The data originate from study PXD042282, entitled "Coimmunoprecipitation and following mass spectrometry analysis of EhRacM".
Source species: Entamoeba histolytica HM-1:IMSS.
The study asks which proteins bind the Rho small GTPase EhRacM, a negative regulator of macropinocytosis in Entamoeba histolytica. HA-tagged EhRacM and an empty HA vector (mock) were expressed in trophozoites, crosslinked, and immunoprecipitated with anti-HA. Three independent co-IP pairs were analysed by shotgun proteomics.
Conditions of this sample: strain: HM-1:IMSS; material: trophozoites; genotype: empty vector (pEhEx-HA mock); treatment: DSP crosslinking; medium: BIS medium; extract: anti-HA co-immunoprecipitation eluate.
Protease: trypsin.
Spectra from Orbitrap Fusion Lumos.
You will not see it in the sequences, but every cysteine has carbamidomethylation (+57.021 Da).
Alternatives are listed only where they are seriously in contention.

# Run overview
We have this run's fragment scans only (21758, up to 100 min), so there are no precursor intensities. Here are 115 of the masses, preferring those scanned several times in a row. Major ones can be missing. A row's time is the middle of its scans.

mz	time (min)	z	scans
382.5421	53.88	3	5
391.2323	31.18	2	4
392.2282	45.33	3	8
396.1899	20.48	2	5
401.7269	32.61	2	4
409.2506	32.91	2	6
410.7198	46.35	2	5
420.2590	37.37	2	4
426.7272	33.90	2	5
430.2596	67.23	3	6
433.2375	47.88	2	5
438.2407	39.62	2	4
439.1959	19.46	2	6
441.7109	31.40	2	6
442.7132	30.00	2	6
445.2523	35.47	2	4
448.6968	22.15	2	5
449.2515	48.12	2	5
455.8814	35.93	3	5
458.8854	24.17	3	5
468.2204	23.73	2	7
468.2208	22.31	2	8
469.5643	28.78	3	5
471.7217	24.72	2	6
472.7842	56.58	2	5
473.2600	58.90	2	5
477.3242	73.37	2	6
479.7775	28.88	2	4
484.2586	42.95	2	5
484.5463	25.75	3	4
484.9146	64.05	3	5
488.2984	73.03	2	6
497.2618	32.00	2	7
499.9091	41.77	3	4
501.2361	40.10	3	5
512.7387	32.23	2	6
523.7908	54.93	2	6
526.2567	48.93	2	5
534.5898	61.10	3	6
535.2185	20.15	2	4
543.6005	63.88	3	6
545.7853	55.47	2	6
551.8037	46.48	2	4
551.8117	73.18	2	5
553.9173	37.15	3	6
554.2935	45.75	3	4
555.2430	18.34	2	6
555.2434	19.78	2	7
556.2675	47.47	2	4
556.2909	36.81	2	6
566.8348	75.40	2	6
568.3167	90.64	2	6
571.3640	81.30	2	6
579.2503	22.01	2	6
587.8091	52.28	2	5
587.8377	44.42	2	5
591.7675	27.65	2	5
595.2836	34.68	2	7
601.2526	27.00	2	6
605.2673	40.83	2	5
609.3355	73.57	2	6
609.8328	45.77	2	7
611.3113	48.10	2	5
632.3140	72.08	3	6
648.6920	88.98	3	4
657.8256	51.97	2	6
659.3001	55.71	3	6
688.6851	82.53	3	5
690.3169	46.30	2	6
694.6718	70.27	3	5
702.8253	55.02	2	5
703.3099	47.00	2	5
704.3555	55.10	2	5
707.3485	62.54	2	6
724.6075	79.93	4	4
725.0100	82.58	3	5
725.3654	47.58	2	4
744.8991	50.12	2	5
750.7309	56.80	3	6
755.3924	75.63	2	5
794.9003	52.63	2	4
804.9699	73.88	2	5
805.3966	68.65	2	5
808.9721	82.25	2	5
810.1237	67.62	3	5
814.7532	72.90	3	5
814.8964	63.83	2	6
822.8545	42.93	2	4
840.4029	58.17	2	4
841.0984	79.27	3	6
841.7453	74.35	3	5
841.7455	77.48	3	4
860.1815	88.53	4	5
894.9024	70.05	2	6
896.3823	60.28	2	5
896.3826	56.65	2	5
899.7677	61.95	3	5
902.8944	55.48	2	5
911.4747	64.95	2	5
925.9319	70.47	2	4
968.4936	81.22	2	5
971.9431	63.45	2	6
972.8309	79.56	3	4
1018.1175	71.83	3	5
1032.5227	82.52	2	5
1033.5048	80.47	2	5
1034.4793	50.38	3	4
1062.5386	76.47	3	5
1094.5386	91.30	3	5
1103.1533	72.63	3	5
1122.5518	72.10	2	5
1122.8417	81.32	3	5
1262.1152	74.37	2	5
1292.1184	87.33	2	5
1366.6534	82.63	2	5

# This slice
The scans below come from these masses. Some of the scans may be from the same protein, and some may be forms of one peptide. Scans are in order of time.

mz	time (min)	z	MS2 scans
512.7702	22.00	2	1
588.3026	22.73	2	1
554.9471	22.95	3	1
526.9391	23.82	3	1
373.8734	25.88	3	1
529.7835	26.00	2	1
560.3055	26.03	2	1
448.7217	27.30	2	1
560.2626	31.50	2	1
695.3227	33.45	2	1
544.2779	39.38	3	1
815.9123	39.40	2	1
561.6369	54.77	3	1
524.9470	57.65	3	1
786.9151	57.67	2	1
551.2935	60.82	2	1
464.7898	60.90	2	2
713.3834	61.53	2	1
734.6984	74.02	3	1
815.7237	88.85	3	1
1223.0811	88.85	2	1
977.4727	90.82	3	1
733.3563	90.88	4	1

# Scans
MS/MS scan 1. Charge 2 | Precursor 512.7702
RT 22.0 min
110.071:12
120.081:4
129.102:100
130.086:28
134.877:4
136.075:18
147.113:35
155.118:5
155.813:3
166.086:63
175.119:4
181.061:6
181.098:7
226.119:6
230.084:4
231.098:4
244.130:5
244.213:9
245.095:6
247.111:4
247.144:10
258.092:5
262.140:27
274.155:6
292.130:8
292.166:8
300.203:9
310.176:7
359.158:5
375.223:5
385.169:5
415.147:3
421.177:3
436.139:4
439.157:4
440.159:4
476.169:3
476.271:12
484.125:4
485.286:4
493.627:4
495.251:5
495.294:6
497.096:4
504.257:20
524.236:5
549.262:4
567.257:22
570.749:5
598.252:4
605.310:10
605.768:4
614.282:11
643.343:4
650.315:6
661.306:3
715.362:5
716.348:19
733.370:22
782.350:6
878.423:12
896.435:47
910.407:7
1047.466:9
Proposed peptide: KYQETLDK
Chance of being right: 0.99
Source protein: Uncharacterized protein (EHI_083620, C4M946)
Fragment ions: 129.102: y1-H2O | 130.086: y1-NH3 | 136.075: imm Y | 147.113: y1 | 231.098: int. ET | 244.130: y2-H2O | 262.140: y2 | 274.155: b2-H2O | 292.130: int. YQ | 292.166: b2 | 359.158: int. QET | 375.223: y3 | 476.271: y4 | 504.257: p-NH3++ | 549.262: b4 | 605.310: y5 | 650.315: b5 | 715.362: y6-H2O | 716.348: y6-NH3 | 733.370: y6 | 878.423: b7 | 896.435: y7
Likely co-fragmented peptide: VM(+15.99)PM(+15.99)HQSQPCYK (3+, m/z 513.22): 247.111: b2 | 310.176: y2 | 567.257: y4 | 782.350: y6 | 910.407: y7 | 1047.466: y8

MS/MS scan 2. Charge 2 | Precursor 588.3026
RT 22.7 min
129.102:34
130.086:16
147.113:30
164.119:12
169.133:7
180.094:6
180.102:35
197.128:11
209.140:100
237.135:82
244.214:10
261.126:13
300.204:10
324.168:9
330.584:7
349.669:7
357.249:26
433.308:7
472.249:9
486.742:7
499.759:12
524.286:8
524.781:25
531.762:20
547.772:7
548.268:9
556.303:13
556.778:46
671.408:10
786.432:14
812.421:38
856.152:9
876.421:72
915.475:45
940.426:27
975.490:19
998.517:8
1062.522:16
Proposed peptide: IM(+15.99)EDEGKPIK
Chance of being right: 0.99
Source protein: Uncharacterized protein (EHI_083620, C4M946)
Fragment ions: 129.102: y1-H2O | 130.086: y1-NH3 | 147.113: y1 | 197.128: b2-CH4SO | 261.126: b2 | 357.249: y3 | 499.759: y9-CH4SO++ | 531.762: y9++ | 556.303: p-CH4SO++ | 671.408: y6 | 786.432: y7 | 915.475: y8 | 998.517: y9-CH4SO | 1062.522: y9

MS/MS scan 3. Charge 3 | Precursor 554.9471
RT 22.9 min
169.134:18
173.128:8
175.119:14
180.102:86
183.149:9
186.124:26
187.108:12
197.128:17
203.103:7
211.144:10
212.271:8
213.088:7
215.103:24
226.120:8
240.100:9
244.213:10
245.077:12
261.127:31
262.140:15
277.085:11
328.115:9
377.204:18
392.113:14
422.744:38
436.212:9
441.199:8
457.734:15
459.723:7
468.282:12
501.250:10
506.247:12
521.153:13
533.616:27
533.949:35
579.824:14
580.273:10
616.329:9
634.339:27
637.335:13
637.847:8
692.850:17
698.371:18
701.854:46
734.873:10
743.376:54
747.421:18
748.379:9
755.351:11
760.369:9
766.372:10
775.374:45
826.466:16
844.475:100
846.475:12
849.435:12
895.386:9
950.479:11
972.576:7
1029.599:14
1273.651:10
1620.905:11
Relative to scan 2, this peptide measures about 487.23 Da heavier. The peaks in common include that scan's b2. Shifted by that mass, divided by the ion's charge: scan 2's y1 to 634.339 (y5 here), y3 to 844.475 (y7 here), y7 to 1273.651 (y11 here), y9++ to 775.374 (y13++ here).
Proposed peptide: IM(+15.99)EDEGKPIKETEK
Chance of being right: 0.99
Source protein: Uncharacterized protein (EHI_083620, C4M946)
Fragment ions: 180.102: y3-H2O++ | 183.149: int. PI-CO | 186.124: int. GK | 197.128: b2-CH4SO | 211.144: int. PI | 245.077: int. ED | 261.127: b2 | 277.085: int. M(+15.99)E | 377.204: y3 | 392.113: int. M(+15.99)ED | 422.744: y7++ | 441.199: b4-CH4SO | 468.282: int. PIKE | 506.247: y4 | 521.153: int. M(+15.99)EDE | 533.616: p-CH4SO+++ | 533.949: p-CH4SO+++ isotope | 579.824: y10++ | 616.329: y5-H2O | 634.339: y5 | 637.335: y11++ | 692.850: y12-H2O++ | 698.371: int. PIKETE | 701.854: y12++ | 743.376: y13-CH4SO++ | 747.421: y6 | 766.372: y13-H2O++ | 775.374: y13++ | 826.466: y7-H2O | 844.475: y7 | 972.576: y8 | 1029.599: y9 | 1273.651: y11

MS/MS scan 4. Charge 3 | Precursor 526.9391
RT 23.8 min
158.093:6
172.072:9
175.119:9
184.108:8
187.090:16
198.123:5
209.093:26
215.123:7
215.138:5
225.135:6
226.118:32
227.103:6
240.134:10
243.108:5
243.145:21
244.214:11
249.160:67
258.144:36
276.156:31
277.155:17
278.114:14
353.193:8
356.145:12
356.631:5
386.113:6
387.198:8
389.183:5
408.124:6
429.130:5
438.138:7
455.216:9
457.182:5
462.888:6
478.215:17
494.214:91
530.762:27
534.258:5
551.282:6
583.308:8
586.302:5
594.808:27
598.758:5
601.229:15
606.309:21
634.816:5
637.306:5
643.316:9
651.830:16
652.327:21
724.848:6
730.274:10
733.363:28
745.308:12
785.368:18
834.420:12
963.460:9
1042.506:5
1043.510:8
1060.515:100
Proposed peptide: LYNKPEEVKSDEK
Chance of being right: 0.99
Source protein: Uncharacterized protein (EHI_083620, C4M946)
Fragment ions: 187.090: y3-H2O++ | 209.093: int. PE-H2O | 227.103: int. PE | 243.145: int. NK | 249.160: a2 | 258.144: y2-H2O | 276.156: y2 | 277.155: b2 | 278.114: int. YN | 353.193: y6++ | 356.145: int. PEE | 455.216: int. PEEV | 478.215: y4 | 530.762: y9++ | 583.308: int. PEEVK | 586.302: b10-NH3++ | 606.309: y5 | 651.830: y11++ | 652.327: b11++ | 724.848: y12-NH3++ | 733.363: y12++ | 834.420: y7 | 963.460: y8 | 1042.506: y9-H2O | 1060.515: y9

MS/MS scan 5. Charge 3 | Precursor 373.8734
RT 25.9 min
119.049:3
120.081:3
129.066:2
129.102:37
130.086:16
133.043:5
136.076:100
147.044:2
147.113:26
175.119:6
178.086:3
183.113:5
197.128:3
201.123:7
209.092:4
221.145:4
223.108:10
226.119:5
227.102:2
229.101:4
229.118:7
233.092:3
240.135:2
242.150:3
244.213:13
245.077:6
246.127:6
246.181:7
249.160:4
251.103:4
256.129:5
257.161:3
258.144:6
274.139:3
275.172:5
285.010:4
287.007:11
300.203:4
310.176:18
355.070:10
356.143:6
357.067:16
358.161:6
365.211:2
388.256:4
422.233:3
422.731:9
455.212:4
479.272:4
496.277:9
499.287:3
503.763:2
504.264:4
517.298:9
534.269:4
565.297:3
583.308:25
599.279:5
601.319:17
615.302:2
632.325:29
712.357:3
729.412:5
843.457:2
Relative to scan 4, the neutral mass is about 459.20 Da lighter. Shifted by that mass, divided by the ion's charge: that scan's y5 to 147.113 (y1 here), y8 to 504.264 (y4 here), y9 to 601.319 (y5 here), y11++ to 422.233 (y7++ here), y12++ to 503.763 (y8++ here).
Proposed peptide: LYNKPEEVK
Chance of being right: 0.99
Source protein: Uncharacterized protein (EHI_083620, C4M946)
Fragment ions: 129.102: y1-H2O | 130.086: y1-NH3 | 136.076: imm Y | 147.113: y1 | 246.181: y2 | 249.160: a2 | 356.143: int. PEE | 358.161: int. EEV | 365.211: y6++ | 422.233: y7++ | 455.212: int. PEEV | 503.763: y8++ | 504.264: y4 | 583.308: y5-H2O | 601.319: y5 | 729.412: y6 | 843.457: y7

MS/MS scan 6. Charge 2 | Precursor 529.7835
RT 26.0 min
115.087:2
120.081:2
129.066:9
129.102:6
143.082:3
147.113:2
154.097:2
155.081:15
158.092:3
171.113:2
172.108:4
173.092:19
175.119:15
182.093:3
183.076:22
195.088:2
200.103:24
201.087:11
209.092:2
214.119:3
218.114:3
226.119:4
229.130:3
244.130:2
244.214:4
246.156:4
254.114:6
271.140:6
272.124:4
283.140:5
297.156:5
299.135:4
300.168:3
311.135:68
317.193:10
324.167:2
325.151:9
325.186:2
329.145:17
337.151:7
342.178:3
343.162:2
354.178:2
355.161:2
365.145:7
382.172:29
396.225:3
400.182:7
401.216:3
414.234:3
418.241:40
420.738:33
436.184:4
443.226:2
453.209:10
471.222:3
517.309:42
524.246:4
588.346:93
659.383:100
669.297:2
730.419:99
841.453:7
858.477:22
Proposed peptide: EAQAAAVTAAR
Chance of being right: 0.99
Source protein: Uncharacterized protein (EHI_083620, C4M946)
Fragment ions: 115.087: int. AA-CO | 143.082: int. AA | 158.092: y1-NH3 | 171.113: int. AV | 172.108: int. AQ-CO | 173.092: a2 | 175.119: y1 | 183.076: b2-H2O | 200.103: int. AQ | 201.087: b2 | 214.119: int. AAA | 226.119: int. TAA-H2O | 229.130: y2-NH3 | 244.130: int. TAA | 246.156: y2 | 271.140: int. AQA | 300.168: y3-NH3 | 311.135: b3-H2O | 317.193: y3 | 329.145: b3 | 342.178: int. AQAA | 382.172: b4-H2O | 400.182: b4 | 401.216: y4-NH3 | 418.241: y4 | 420.738: y9-H2O++ | 443.226: a5 | 453.209: b5-H2O | 471.222: b5 | 517.309: y5 | 524.246: b6-H2O | 588.346: y6 | 659.383: y7 | 730.419: y8 | 841.453: y9-NH3 | 858.477: y9

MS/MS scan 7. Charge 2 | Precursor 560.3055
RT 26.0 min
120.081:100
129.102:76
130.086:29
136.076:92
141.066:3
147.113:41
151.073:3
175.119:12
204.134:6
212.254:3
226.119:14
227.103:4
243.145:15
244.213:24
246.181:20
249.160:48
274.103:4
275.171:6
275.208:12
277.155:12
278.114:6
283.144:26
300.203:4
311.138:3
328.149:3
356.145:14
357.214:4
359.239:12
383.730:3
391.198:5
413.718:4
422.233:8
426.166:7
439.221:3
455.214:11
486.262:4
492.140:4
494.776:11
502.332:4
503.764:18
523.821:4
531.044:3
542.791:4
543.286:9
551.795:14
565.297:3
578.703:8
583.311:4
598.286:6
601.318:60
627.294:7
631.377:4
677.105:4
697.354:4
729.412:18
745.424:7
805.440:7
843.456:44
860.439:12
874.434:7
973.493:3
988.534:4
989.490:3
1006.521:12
Same neutral mass as scan 5, at another charge and at about the same time. Shared peaks include scan 5's y1, y2, y5, y6, y7, y7++ and y8++.
Proposed peptide: LYNKPEEVK
Chance of being right: 0.99
Source protein: Uncharacterized protein (EHI_083620, C4M946)
Fragment ions: 129.102: y1-H2O | 130.086: y1-NH3 | 136.076: imm Y | 147.113: y1 | 227.103: int. PE | 243.145: int. NK | 246.181: y2 | 249.160: a2 | 277.155: b2 | 278.114: int. YN | 356.145: int. PEE | 357.214: y3-H2O | 391.198: b3 | 413.718: y7-NH3++ | 422.233: y7++ | 455.214: int. PEEV | 503.764: y8++ | 551.795: p-NH3++ | 583.311: y5-H2O | 601.318: y5 | 729.412: y6 | 843.456: y7 | 874.434: b7 | 973.493: b8 | 989.490: y8-NH3 | 1006.521: y8

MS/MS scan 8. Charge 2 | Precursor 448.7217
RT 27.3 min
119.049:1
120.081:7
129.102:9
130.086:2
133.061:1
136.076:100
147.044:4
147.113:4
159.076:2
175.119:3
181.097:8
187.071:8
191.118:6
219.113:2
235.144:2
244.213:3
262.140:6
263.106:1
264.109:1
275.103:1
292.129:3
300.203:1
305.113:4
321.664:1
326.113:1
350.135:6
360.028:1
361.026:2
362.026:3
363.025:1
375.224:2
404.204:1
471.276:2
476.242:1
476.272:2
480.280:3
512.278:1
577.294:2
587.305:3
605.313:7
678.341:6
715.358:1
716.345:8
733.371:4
Relative to scan 1, this peptide measures about 128.10 Da lighter. Shared peaks include that scan's y1, y2, y3, y4, y5 and y6.
Proposed peptide: YQETLDK
Chance of being right: 0.99
Source protein: Uncharacterized protein (EHI_083620, C4M946)
Fragment ions: 129.102: y1-H2O | 130.086: y1-NH3 | 136.076: imm Y | 147.113: y1 | 262.140: y2 | 275.103: b2-NH3 | 292.129: b2 | 375.224: y3 | 476.272: y4 | 587.305: y5-H2O | 605.313: y5 | 715.358: y6-H2O | 716.345: y6-NH3 | 733.371: y6

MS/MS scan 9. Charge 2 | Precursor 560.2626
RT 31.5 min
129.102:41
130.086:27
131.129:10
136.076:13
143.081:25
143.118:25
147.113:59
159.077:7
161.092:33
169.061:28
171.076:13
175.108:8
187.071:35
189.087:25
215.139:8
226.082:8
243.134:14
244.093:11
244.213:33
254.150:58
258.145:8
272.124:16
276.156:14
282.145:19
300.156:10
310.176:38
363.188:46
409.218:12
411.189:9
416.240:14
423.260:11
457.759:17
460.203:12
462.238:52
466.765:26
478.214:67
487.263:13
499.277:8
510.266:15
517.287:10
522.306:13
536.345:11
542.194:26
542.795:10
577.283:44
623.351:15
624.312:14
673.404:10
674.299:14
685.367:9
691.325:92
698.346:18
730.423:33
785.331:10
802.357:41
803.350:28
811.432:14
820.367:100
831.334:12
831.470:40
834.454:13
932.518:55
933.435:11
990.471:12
Proposed peptide: EGIENVDSEK
Chance of being right: 0.99
Source protein: Uncharacterized protein (EHI_083620, C4M946)
Fragment ions: 129.102: y1-H2O | 130.086: y1-NH3 | 147.113: y1 | 159.077: a2 | 169.061: b2-H2O | 187.071: b2 | 215.139: int. IE-CO | 226.082: int. EN-H2O | 243.134: int. IE | 244.093: int. EN | 258.145: y2-H2O | 276.156: y2 | 282.145: b3-H2O | 300.156: b3 | 363.188: y3 | 411.189: b4-H2O | 460.203: y4-H2O | 478.214: y4 | 577.283: y5 | 674.299: y6-NH3 | 691.325: y6 | 802.357: y7-H2O | 820.367: y7 | 990.471: y9
Likely co-fragmented peptide: STTTGHLIYK (2+, m/z 560.80): 189.087: b2 | 310.176: y2 | 423.260: y3 | 536.345: y4 | 673.404: y5 | 698.346: b7 | 730.423: y6 | 811.432: b8 | 831.470: y7 | 932.518: y8

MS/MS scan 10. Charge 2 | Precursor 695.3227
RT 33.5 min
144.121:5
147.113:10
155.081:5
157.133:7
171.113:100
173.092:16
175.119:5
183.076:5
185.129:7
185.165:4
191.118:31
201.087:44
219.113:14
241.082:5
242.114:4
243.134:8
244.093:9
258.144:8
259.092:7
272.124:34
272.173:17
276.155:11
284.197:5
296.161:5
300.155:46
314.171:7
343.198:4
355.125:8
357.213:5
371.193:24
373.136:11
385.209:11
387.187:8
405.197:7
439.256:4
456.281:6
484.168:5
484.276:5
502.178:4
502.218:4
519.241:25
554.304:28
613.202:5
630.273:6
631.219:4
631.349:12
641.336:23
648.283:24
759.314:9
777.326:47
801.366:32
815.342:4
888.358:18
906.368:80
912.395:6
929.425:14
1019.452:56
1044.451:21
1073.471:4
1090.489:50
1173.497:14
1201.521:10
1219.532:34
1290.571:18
Proposed peptide: VAEALEEENEEK
Chance of being right: 0.99
Source protein: Uncharacterized protein (EHI_083620, C4M946)
Fragment ions: 147.113: y1 | 157.133: int. AL-CO | 171.113: b2 | 173.092: int. AE-CO | 183.076: int. AE-H2O | 185.129: int. AL | 201.087: int. AE | 241.082: int. EE-H2O | 243.134: int. LE | 244.093: int. EN | 258.144: y2-H2O | 259.092: int. EE | 272.124: int. AEA | 276.155: y2 | 296.161: int. EAL-H2O | 300.155: b3 | 314.171: int. EAL | 343.198: a4 | 355.125: int. EEN-H2O | 371.193: b4 | 373.136: int. EEN | 385.209: int. AEAL | 387.187: y3-H2O | 405.197: y3 | 456.281: a5 | 484.276: b5 | 502.178: int. EEEN | 502.218: y4-NH3 | 519.241: y4 | 630.273: y5-H2O | 648.283: y5 | 759.314: y6-H2O | 777.326: y6 | 888.358: y7-H2O | 906.368: y7 | 1019.452: y8 | 1073.471: y9-NH3 | 1090.489: y9 | 1201.521: y10-H2O | 1219.532: y10 | 1290.571: y11

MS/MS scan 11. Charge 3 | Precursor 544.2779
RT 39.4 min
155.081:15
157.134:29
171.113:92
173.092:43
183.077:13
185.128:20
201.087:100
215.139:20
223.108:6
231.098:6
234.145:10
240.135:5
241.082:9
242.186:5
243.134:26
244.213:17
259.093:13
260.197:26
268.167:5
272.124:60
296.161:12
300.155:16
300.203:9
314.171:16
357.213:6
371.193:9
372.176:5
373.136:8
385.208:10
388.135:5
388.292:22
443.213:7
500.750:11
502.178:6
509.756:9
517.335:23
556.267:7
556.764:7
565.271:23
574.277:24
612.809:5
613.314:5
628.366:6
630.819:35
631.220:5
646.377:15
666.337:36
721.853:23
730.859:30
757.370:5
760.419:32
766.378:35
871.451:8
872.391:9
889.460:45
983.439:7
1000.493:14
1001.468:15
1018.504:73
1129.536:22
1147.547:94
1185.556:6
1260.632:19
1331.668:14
Against scan 10, the neutral mass is about 241.18 Da heavier. The peaks in common include that scan's b2, b3 and b4. Shifted by that mass: scan 10's y1 to 388.292 (y3 here), y2 to 517.335 (y4 here), y3 to 646.377 (y5 here), y4 to 760.419 (y6 here), y5 to 889.460 (y7 here).
Proposed peptide: VAEALEEENEEKLK
Chance of being right: 0.99
Source protein: Uncharacterized protein (EHI_083620, C4M946)
Fragment ions: 157.134: int. AL-CO | 171.113: b2 | 173.092: int. AE-CO | 183.077: int. AE-H2O | 185.128: int. AL | 201.087: int. AE | 215.139: int. LE-CO | 231.098: int. EE-CO | 241.082: int. EE-H2O | 242.186: y2-H2O | 243.134: int. LE | 259.093: int. EE | 260.197: y2 | 272.124: int. AEA | 296.161: int. EAL-H2O | 300.155: b3 | 314.171: int. EAL | 371.193: b4 | 372.176: int. LEE | 373.136: int. EEN | 385.208: int. AEAL | 388.135: int. EEE | 388.292: y3 | 443.213: int. EALE | 500.750: y8-H2O++ | 502.178: int. EEEN | 509.756: y8++ | 517.335: y4 | 565.271: y9-H2O++ | 574.277: y9++ | 613.314: b6 | 628.366: y5-H2O | 630.819: y10++ | 646.377: y5 | 666.337: y11++ | 721.853: y12-H2O++ | 730.859: y12++ | 757.370: y13-H2O++ | 760.419: y6 | 766.378: y13++ | 871.451: y7-H2O | 889.460: y7 | 1000.493: y8-H2O | 1018.504: y8 | 1129.536: y9-H2O | 1147.547: y9 | 1260.632: y10 | 1331.668: y11

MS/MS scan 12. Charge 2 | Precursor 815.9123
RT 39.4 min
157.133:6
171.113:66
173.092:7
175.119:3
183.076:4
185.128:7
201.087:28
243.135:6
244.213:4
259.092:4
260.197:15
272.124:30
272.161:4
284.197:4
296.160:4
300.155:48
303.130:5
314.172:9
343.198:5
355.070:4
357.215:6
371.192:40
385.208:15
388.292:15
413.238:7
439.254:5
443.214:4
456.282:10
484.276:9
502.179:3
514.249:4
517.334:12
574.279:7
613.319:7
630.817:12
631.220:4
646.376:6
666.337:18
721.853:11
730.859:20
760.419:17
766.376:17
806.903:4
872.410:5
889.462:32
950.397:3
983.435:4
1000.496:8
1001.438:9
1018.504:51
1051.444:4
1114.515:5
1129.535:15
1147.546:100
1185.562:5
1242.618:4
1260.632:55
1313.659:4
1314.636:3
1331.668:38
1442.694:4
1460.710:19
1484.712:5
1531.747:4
The same neutral mass as scan 11, at another charge and at about the same time. Shared peaks include that scan's y9, y9++, y10, y10++, y11, y11++, y12++ and y13++.
Proposed peptide: VAEALEEENEEKLK
Chance of being right: 0.99
Source protein: Uncharacterized protein (EHI_083620, C4M946)
Fragment ions: 157.133: int. AL-CO | 171.113: b2 | 173.092: int. AE-CO | 183.076: int. AE-H2O | 185.128: int. AL | 201.087: int. AE | 243.135: int. LE | 259.092: int. EE | 260.197: y2 | 272.124: int. AEA | 272.161: a3 | 296.160: int. EAL-H2O | 300.155: b3 | 314.172: int. EAL | 343.198: a4 | 371.192: b4 | 385.208: int. AEAL | 388.292: y3 | 443.214: int. EALE | 456.282: a5 | 484.276: b5 | 502.179: int. EEEN | 517.334: y4 | 574.279: y9++ | 613.319: b6 | 630.817: y10++ | 646.376: y5 | 666.337: y11++ | 721.853: y12-H2O++ | 730.859: y12++ | 760.419: y6 | 766.376: y13++ | 806.903: p-H2O++ | 889.462: y7 | 1000.496: y8-H2O | 1018.504: y8 | 1129.535: y9-H2O | 1147.546: y9 | 1242.618: y10-H2O | 1260.632: y10 | 1313.659: y11-H2O | 1314.636: y11-NH3 | 1331.668: y11 | 1442.694: y12-H2O | 1460.710: y12 | 1484.712: b13 | 1531.747: y13

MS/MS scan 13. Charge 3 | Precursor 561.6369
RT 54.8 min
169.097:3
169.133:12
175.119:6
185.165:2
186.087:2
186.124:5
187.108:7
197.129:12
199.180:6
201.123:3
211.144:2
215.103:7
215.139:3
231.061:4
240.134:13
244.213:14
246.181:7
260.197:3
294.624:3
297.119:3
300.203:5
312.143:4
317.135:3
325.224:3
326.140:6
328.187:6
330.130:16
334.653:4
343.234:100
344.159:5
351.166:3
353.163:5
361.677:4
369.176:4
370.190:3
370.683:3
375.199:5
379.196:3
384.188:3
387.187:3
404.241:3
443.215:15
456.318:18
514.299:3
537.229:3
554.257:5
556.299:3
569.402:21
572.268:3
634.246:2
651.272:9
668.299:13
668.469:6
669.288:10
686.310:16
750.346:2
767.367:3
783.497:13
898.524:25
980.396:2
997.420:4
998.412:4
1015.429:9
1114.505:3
Proposed peptide: EKEGQNVDDVLIPVK
Chance of being right: 0.99
Source protein: Uncharacterized protein (EHI_083620, C4M946)
Fragment ions: 169.133: int. PV-CO | 186.087: int. GQ | 187.108: int. VD-CO | 197.129: int. PV | 211.144: int. IP | 215.103: int. VD | 231.061: int. DD | 240.134: b2-H2O | 246.181: y2 | 325.224: y3-H2O | 328.187: int. DVL | 330.130: int. VDD | 334.653: b6-H2O++ | 343.234: y3 | 369.176: b3-H2O | 384.188: b7-H2O++ | 387.187: b3 | 443.215: int. DDVL | 456.318: y4 | 554.257: b5-H2O | 569.402: y5 | 572.268: b5 | 668.299: b6-H2O | 668.469: y6 | 669.288: b6-NH3 | 686.310: b6 | 767.367: b7-H2O | 783.497: y7 | 898.524: y8 | 997.420: b9-H2O | 998.412: b9-NH3 | 1015.429: b9 | 1114.505: b10

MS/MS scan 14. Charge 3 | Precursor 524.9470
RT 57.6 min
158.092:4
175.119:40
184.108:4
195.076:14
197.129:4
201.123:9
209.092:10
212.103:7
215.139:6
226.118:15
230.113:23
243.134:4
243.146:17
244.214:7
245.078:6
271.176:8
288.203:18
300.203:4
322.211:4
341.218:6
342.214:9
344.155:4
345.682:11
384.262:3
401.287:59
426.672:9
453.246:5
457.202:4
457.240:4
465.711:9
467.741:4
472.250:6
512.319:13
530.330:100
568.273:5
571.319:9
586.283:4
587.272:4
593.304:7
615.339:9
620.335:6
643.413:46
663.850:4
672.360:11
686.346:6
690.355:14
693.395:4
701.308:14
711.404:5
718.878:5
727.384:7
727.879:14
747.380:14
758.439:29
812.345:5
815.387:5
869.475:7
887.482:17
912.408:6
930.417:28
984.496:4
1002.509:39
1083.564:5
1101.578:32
Proposed peptide: TQNKVDEDLELLR
Chance of being right: 0.99
Source protein: Uncharacterized protein (EHI_083620, C4M946)
Fragment ions: 158.092: y1-NH3 | 175.119: y1 | 212.103: b2-H2O | 215.139: int. LE-CO | 230.113: b2 | 243.134: int. LE | 243.146: int. NK | 245.078: int. DE | 271.176: y2-NH3 | 288.203: y2 | 322.211: y5++ | 342.214: int. NKV | 344.155: b3 | 384.262: y3-NH3 | 401.287: y3 | 457.202: b8-NH3++ | 457.240: int. NKVD | 465.711: b8++ | 472.250: b4 | 512.319: y4-H2O | 530.330: y4 | 571.319: b5 | 615.339: y10++ | 643.413: y5 | 663.850: y11-NH3++ | 672.360: y11++ | 686.346: b6 | 727.384: y12-H2O++ | 727.879: y12-NH3++ | 758.439: y6 | 815.387: b7 | 869.475: y7-H2O | 887.482: y7 | 912.408: b8-H2O | 930.417: b8 | 984.496: y8-H2O | 1002.509: y8 | 1083.564: y9-H2O | 1101.578: y9
Likely co-fragmented peptide: TKPSPVTLGPGDFVR (3+, m/z 524.29): 593.304: y5 | 690.355: y6 | 711.404: b7 | 747.380: y7

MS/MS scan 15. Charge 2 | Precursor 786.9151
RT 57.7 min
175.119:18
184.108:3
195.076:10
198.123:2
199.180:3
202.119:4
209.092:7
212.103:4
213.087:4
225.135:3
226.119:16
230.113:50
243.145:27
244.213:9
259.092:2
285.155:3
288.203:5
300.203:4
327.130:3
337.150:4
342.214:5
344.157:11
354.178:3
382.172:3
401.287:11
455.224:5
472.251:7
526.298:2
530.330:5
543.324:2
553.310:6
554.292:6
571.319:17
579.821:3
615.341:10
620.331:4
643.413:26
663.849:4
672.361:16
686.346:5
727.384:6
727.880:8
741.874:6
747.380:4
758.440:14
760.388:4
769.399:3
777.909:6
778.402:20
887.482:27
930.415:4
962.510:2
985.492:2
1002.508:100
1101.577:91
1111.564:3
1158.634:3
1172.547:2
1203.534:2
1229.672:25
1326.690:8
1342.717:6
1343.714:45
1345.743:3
Same neutral mass as scan 14, at another charge and at about the same time. The peaks in common include that scan's y4, y5, y6, y7, y8, y9, y10++ and y11++.
Proposed peptide: TQNKVDEDLELLR
Chance of being right: 0.99
Source protein: Uncharacterized protein (EHI_083620, C4M946)
Fragment ions: 175.119: y1 | 202.119: a2 | 212.103: b2-H2O | 213.087: b2-NH3 | 230.113: b2 | 243.145: int. NK | 288.203: y2 | 327.130: b3-NH3 | 342.214: int. NKV | 344.157: b3 | 401.287: y3 | 455.224: b4-NH3 | 472.251: b4 | 530.330: y4 | 543.324: a5 | 553.310: b5-H2O | 554.292: b5-NH3 | 571.319: b5 | 615.341: y10++ | 643.413: y5 | 663.849: y11-NH3++ | 672.361: y11++ | 686.346: b6 | 727.384: y12-H2O++ | 727.880: y12-NH3++ | 758.440: y6 | 777.909: p-H2O++ | 778.402: p-NH3++ | 887.482: y7 | 930.415: b8 | 985.492: y8-NH3 | 1002.508: y8 | 1101.577: y9 | 1172.547: b10 | 1229.672: y10 | 1326.690: y11-NH3 | 1343.714: y11

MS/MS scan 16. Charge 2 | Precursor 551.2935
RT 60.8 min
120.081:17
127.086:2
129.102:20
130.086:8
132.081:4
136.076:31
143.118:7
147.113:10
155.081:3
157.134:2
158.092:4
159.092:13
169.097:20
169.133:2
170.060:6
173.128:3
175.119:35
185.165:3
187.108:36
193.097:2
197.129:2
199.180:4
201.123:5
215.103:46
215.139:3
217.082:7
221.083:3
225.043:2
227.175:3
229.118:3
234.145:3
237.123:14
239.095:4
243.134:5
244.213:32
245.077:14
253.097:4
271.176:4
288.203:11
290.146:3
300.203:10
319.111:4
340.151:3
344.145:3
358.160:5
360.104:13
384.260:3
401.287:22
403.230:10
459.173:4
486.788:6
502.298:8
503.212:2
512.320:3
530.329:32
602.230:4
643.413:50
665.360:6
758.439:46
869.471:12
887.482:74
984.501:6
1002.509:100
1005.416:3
Compared with scan 15, the neutral mass is about 471.24 Da lighter. Recurring here: scan 15's y1, y2, y3, y4, y5, y6, y7 and y8. Shifted by that mass: that scan's b6 to 215.103 (b2 here), b8 to 459.173 (b4 here).
Proposed peptide: VDEDLELLR
Chance of being right: 0.99
Source protein: Uncharacterized protein (EHI_083620, C4M946)
Fragment ions: 158.092: y1-NH3 | 175.119: y1 | 187.108: a2 | 199.180: int. LL-CO | 201.123: int. DL-CO | 215.103: b2 | 215.139: int. LE-CO | 217.082: int. DE-CO | 227.175: int. LL | 229.118: int. DL | 243.134: int. LE | 245.077: int. DE | 271.176: y2-NH3 | 288.203: y2 | 340.151: int. EDL-H2O | 344.145: b3 | 358.160: int. EDL | 360.104: int. DED | 384.260: y3-NH3 | 401.287: y3 | 459.173: b4 | 512.320: y4-H2O | 530.329: y4 | 643.413: y5 | 758.439: y6 | 869.471: y7-H2O | 887.482: y7 | 984.501: y8-H2O | 1002.509: y8

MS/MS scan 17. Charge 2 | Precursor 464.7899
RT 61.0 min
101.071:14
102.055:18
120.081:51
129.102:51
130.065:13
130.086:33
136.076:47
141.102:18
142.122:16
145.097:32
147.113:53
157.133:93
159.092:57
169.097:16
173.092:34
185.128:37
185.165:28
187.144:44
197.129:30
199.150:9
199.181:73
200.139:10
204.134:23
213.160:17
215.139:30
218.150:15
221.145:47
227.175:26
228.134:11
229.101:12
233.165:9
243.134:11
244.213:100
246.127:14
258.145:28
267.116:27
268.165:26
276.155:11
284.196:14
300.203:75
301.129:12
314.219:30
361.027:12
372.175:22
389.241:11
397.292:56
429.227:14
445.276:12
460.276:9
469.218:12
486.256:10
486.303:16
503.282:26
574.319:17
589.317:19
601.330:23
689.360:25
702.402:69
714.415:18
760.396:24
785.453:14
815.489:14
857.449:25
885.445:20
Proposed peptide: LLIEEIAK
Chance of being right: 0.99
Source protein: Uncharacterized protein (EHI_083620, C4M946)
Fragment ions: 102.055: imm E | 129.102: y1-H2O | 130.086: y1-NH3 | 147.113: y1 | 199.181: a2 | 200.139: y2-H2O | 218.150: y2 | 227.175: b2 | 460.276: y4 | 589.317: y5 | 702.402: y6 | 815.489: y7

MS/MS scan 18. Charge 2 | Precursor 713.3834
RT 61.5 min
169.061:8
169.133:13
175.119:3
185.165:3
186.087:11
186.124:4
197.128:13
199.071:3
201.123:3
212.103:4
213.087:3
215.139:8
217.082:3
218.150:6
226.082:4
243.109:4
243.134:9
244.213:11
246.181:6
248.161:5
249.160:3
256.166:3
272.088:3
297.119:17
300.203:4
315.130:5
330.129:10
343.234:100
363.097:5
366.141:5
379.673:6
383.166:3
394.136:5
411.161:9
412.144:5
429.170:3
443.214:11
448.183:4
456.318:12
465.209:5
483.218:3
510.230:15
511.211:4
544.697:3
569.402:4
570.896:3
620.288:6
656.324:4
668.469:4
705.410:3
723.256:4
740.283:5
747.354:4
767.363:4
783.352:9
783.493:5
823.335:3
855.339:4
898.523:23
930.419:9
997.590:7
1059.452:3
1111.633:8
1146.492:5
Against scan 13, the neutral mass is about 257.14 Da lighter. Recurring here: scan 13's y2, y3, y4, y5, y6, y7 and y8. Moved by the same mass: that scan's b5 to 315.130 (b3 here), b6 to 429.170 (b4 here).
Proposed peptide: EGQNVDDVLIPVK
Chance of being right: 0.99
Source protein: Uncharacterized protein (EHI_083620, C4M946)
Fragment ions: 169.061: b2-H2O | 169.133: int. PV-CO | 186.087: int. GQ | 197.128: int. PV | 243.109: int. QN | 246.181: y2 | 297.119: b3-H2O | 315.130: b3 | 330.129: int. VDD | 343.234: y3 | 411.161: b4-H2O | 412.144: b4-NH3 | 429.170: b4 | 443.214: int. DDVL | 456.318: y4 | 510.230: b5-H2O | 511.211: b5-NH3 | 569.402: y5 | 668.469: y6 | 740.283: b7-H2O | 783.493: y7 | 898.523: y8 | 997.590: y9 | 1111.633: y10
Likely co-fragmented peptide: IEIAM(+15.99)DCAASEFYNEETK (3+, m/z 712.97): 243.134: b2 | 248.161: y2 | 620.288: y5 | 783.352: y6 | 930.419: y7 | 1146.492: y9

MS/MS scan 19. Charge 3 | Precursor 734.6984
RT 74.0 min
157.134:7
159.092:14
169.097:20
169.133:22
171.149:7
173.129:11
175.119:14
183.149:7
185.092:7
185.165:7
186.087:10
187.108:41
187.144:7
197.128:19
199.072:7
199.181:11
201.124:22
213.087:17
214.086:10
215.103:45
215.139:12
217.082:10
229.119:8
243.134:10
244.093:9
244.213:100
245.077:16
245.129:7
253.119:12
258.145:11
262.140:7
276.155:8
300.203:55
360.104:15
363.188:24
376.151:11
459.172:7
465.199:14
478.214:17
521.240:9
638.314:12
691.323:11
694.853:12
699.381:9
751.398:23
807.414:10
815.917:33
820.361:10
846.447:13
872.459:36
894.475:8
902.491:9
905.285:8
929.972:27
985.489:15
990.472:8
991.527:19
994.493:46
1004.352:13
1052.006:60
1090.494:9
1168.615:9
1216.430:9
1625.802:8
Relative to scan 9, the neutral mass is about 1082.56 Da heavier. Recurring here: that scan's y2, y3, y4, y6, y7 and y9.
Proposed peptide: VDEDLELLREGIENVDSEK
Chance of being right: 0.99
Source protein: Uncharacterized protein (EHI_083620, C4M946)
Fragment ions: 187.108: a2 | 199.072: int. SE-H2O | 201.124: int. DL-CO | 215.103: b2 | 215.139: int. LE-CO | 217.082: int. SE | 229.119: int. DL | 243.134: int. LE | 244.093: int. EN | 245.077: int. DE | 258.145: y2-H2O | 276.155: y2 | 360.104: int. DED | 363.188: y3 | 459.172: b4 | 478.214: y4 | 638.314: y11++ | 691.323: y6 | 694.853: y12++ | 751.398: y13++ | 815.917: y14++ | 820.361: y7 | 872.459: y15++ | 929.972: y16++ | 985.489: y17-H2O++ | 990.472: y9 | 994.493: y17++ | 1052.006: y18++ | 1625.802: b14

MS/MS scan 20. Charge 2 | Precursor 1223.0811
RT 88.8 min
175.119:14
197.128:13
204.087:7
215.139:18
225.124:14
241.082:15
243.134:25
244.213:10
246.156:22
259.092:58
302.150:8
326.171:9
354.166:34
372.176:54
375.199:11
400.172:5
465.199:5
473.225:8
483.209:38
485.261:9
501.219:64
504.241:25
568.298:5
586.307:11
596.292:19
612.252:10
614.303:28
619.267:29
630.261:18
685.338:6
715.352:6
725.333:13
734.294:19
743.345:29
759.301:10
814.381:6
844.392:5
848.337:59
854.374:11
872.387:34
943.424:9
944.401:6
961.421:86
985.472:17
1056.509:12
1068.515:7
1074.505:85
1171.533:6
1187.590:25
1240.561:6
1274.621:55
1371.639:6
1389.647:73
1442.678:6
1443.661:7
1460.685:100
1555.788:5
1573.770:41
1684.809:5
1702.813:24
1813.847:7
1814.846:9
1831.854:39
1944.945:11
Proposed peptide: EIEEIEELADSIILNDDEEAR
Chance of being right: 0.99
Source protein: Uncharacterized protein (EHI_083620, C4M946)
Fragment ions: 175.119: y1 | 215.139: a2 | 225.124: b2-H2O | 241.082: int. EE-H2O | 243.134: b2 | 246.156: y2 | 259.092: int. EE | 354.166: b3-H2O | 372.176: b3 | 375.199: y3 | 473.225: a4 | 483.209: b4-H2O | 485.261: int. IEEI | 501.219: b4 | 504.241: y4 | 586.307: a5 | 596.292: b5-H2O | 614.303: b5 | 619.267: y5 | 715.352: a6 | 725.333: b6-H2O | 734.294: y6 | 743.345: b6 | 844.392: a7 | 848.337: y7 | 854.374: b7-H2O | 872.387: b7 | 944.401: y8-NH3 | 961.421: y8 | 985.472: b8 | 1056.509: b9 | 1074.505: y9 | 1171.533: b10 | 1187.590: y10 | 1240.561: b11-H2O | 1274.621: y11 | 1371.639: b12 | 1389.647: y12 | 1442.678: y13-H2O | 1443.661: y13-NH3 | 1460.685: y13 | 1573.770: y14 | 1684.809: y15-H2O | 1702.813: y15 | 1813.847: y16-H2O | 1814.846: y16-H2O isotope | 1831.854: y16 | 1944.945: y17

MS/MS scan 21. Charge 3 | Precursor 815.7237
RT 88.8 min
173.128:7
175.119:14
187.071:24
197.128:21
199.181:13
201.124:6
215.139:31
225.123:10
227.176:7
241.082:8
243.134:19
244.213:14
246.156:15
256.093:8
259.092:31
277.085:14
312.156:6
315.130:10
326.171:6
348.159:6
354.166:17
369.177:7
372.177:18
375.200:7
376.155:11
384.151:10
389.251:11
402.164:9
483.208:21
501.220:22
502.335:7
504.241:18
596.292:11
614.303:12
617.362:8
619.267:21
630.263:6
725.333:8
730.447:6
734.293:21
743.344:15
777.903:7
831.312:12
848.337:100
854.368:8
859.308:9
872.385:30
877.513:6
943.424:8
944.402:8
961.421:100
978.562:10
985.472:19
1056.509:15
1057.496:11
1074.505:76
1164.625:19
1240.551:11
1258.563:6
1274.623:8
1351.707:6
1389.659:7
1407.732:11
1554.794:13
Same neutral mass as scan 20, in a different charge state and at about the same time. Shared peaks include scan 20's y4, y5, y6, y7, y8, y9, y11 and y12.
Proposed peptide: EIEEIEELADSIILNDDEEAR
Chance of being right: 0.99
Source protein: Uncharacterized protein (EHI_083620, C4M946)
Fragment ions: 173.128: int. SI-CO | 175.119: y1 | 199.181: int. II-CO | 201.124: int. SI | 215.139: a2 | 225.123: b2-H2O | 227.176: int. II | 241.082: int. EE-H2O | 243.134: b2 | 246.156: y2 | 259.092: int. EE | 354.166: b3-H2O | 372.177: b3 | 375.200: y3 | 483.208: b4-H2O | 501.220: b4 | 504.241: y4 | 596.292: b5-H2O | 614.303: b5 | 619.267: y5 | 725.333: b6-H2O | 734.293: y6 | 743.344: b6 | 831.312: y7-NH3 | 848.337: y7 | 872.385: b7 | 944.402: y8-NH3 | 961.421: y8 | 985.472: b8 | 1056.509: b9 | 1074.505: y9 | 1240.551: b11-H2O | 1258.563: b11 | 1274.623: y11 | 1389.659: y12
Likely co-fragmented peptide: DAQSIM(+15.99)EVFGWGETFLDINKK (3+, m/z 815.40): 187.071: b2 | 315.130: b3 | 389.251: y3 | 402.164: b4 | 502.335: y4 | 617.362: y5 | 730.447: y6 | 877.513: y7 | 978.562: y8 | 1164.625: y10 | 1407.732: y12 | 1554.794: y13

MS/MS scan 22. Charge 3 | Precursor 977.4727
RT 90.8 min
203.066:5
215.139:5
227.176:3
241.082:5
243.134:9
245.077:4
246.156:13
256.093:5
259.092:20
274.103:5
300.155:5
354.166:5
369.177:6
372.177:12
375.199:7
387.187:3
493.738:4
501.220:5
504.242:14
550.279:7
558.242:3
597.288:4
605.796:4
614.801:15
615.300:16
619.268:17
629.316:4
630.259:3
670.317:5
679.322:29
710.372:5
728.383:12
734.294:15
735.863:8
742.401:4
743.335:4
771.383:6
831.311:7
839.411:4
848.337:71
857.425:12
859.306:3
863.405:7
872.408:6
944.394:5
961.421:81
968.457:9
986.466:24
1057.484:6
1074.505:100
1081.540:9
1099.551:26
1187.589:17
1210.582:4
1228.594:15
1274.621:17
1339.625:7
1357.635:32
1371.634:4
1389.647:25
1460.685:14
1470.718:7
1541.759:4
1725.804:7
Against scan 21, this peptide measures about 485.25 Da heavier. Recurring here: that scan's y4, y5, y6, y7, y8, y9, y11 and y12. Moved by the same mass: that scan's b2 to 728.383 (b6 here), b3 to 857.425 (b7 here), b4 to 986.466 (b8 here), b5 to 1099.551 (b9 here), b6 to 1228.594 (b10 here).
Proposed peptide: EDLKEIEEIEELADSIILNDDEEAR
Chance of being right: 0.99
Source protein: Uncharacterized protein (EHI_083620, C4M946)
Fragment ions: 203.066: int. DS | 215.139: int. EI-CO | 227.176: int. II | 241.082: int. EE-H2O | 243.134: int. EI | 245.077: b2 | 246.156: y2 | 256.093: int. ADS-H2O | 259.092: int. EE | 274.103: int. ADS | 300.155: int. LAD | 354.166: int. EIE-H2O | 372.177: int. EIE | 375.199: y3 | 387.187: int. LADS | 493.738: b8++ | 501.220: int. EIEE | 504.242: y4 | 550.279: b9++ | 597.288: b5-H2O | 605.796: b10-H2O++ | 614.801: b10++ | 615.300: b5 | 619.268: y5 | 670.317: b11-H2O++ | 679.322: b11++ | 710.372: b6-H2O | 728.383: b6 | 734.294: y6 | 735.863: b12++ | 771.383: b13++ | 831.311: y7-NH3 | 839.411: b7-H2O | 848.337: y7 | 857.425: b7 | 863.405: b15-H2O++ | 872.408: b15++ | 944.394: y8-NH3 | 961.421: y8 | 968.457: b8-H2O | 986.466: b8 | 1057.484: y9-NH3 | 1074.505: y9 | 1081.540: b9-H2O | 1099.551: b9 | 1187.589: y10 | 1210.582: b10-H2O | 1228.594: b10 | 1274.621: y11 | 1339.625: b11-H2O | 1357.635: b11 | 1371.634: y12-H2O | 1389.647: y12 | 1460.685: y13 | 1470.718: b12 | 1541.759: b13 | 1725.804: b15-H2O

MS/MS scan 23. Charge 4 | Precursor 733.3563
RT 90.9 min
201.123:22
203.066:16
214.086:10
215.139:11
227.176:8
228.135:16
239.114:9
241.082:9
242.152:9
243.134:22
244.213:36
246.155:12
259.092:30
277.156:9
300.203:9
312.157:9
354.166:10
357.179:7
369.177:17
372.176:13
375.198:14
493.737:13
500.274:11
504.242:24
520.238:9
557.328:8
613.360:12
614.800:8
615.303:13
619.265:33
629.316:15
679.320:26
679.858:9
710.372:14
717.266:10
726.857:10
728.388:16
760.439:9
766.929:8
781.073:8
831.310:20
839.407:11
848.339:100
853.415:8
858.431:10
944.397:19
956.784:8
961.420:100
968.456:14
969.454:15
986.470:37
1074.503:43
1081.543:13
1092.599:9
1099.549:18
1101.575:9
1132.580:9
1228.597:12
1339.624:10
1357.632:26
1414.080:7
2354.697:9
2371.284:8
The same neutral mass as scan 22, at another charge and at about the same time. Shared peaks include scan 22's b11++, y2, y3, y4, y5, y7, y8 and y9.
Proposed peptide: EDLKEIEEIEELADSIILNDDEEAR
Chance of being right: 0.99
Source protein: Uncharacterized protein (EHI_083620, C4M946)
Fragment ions: 201.123: int. SI | 203.066: int. DS | 215.139: int. EI-CO | 227.176: int. II | 228.135: int. LN | 241.082: int. EE-H2O | 243.134: int. EI | 246.155: y2 | 259.092: int. EE | 354.166: int. EIE-H2O | 372.176: int. EIE | 375.198: y3 | 493.737: b8++ | 500.274: int. KEIE | 504.242: y4 | 614.800: b10++ | 615.303: b5 | 619.265: y5 | 679.320: b11++ | 710.372: b6-H2O | 717.266: y6-NH3 | 726.857: b12-H2O++ | 728.388: b6 | 831.310: y7-NH3 | 839.407: b7-H2O | 848.339: y7 | 858.431: y22+++ | 944.397: y8-NH3 | 961.420: y8 | 968.456: b8-H2O | 969.454: b8-NH3 | 986.470: b8 | 1074.503: y9 | 1081.543: b9-H2O | 1099.549: b9 | 1228.597: b10 | 1339.624: b11-H2O | 1357.632: b11

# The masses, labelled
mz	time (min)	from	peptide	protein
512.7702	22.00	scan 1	KYQETLDK	Uncharacterized protein (C4M946)
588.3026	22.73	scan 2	IM(+15.99)EDEGKPIK	Uncharacterized protein (C4M946)
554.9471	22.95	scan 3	IM(+15.99)EDEGKPIKETEK	Uncharacterized protein (C4M946)
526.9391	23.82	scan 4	LYNKPEEVKSDEK	Uncharacterized protein (C4M946)
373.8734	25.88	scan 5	LYNKPEEVK	Uncharacterized protein (C4M946)
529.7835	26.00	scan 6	EAQAAAVTAAR	Uncharacterized protein (C4M946)
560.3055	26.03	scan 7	LYNKPEEVK	Uncharacterized protein (C4M946)
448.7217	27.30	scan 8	YQETLDK	Uncharacterized protein (C4M946)
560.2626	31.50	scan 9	EGIENVDSEK	Uncharacterized protein (C4M946)
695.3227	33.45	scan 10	VAEALEEENEEK	Uncharacterized protein (C4M946)
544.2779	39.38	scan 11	VAEALEEENEEKLK	Uncharacterized protein (C4M946)
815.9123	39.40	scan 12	VAEALEEENEEKLK	Uncharacterized protein (C4M946)
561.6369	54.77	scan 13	EKEGQNVDDVLIPVK	Uncharacterized protein (C4M946)
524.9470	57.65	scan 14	TQNKVDEDLELLR	Uncharacterized protein (C4M946)
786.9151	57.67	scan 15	TQNKVDEDLELLR	Uncharacterized protein (C4M946)
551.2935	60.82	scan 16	VDEDLELLR	Uncharacterized protein (C4M946)
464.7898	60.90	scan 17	LLIEEIAK	Uncharacterized protein (C4M946)
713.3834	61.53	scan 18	EGQNVDDVLIPVK	Uncharacterized protein (C4M946)
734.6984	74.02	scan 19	VDEDLELLREGIENVDSEK	Uncharacterized protein (C4M946)
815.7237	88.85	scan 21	EIEEIEELADSIILNDDEEAR	Uncharacterized protein (C4M946)
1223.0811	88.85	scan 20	EIEEIEELADSIILNDDEEAR	Uncharacterized protein (C4M946)
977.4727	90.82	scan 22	EDLKEIEEIEELADSIILNDDEEAR	Uncharacterized protein (C4M946)
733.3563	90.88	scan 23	EDLKEIEEIEELADSIILNDDEEAR	Uncharacterized protein (C4M946)

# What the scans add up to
- Scans 1, 2, 3, 4, 5, 6, 7, 8, 9, 10, 11, 12, 13, 14, 15, 16, 17, 18, 19, 20, 21, 22 and 23: 18 peptides of Uncharacterized protein (EHI_083620, C4M946). These scans cover residues 791-835, 855-880, 902-914, 918-950 and 955-968 of its 1653 residues.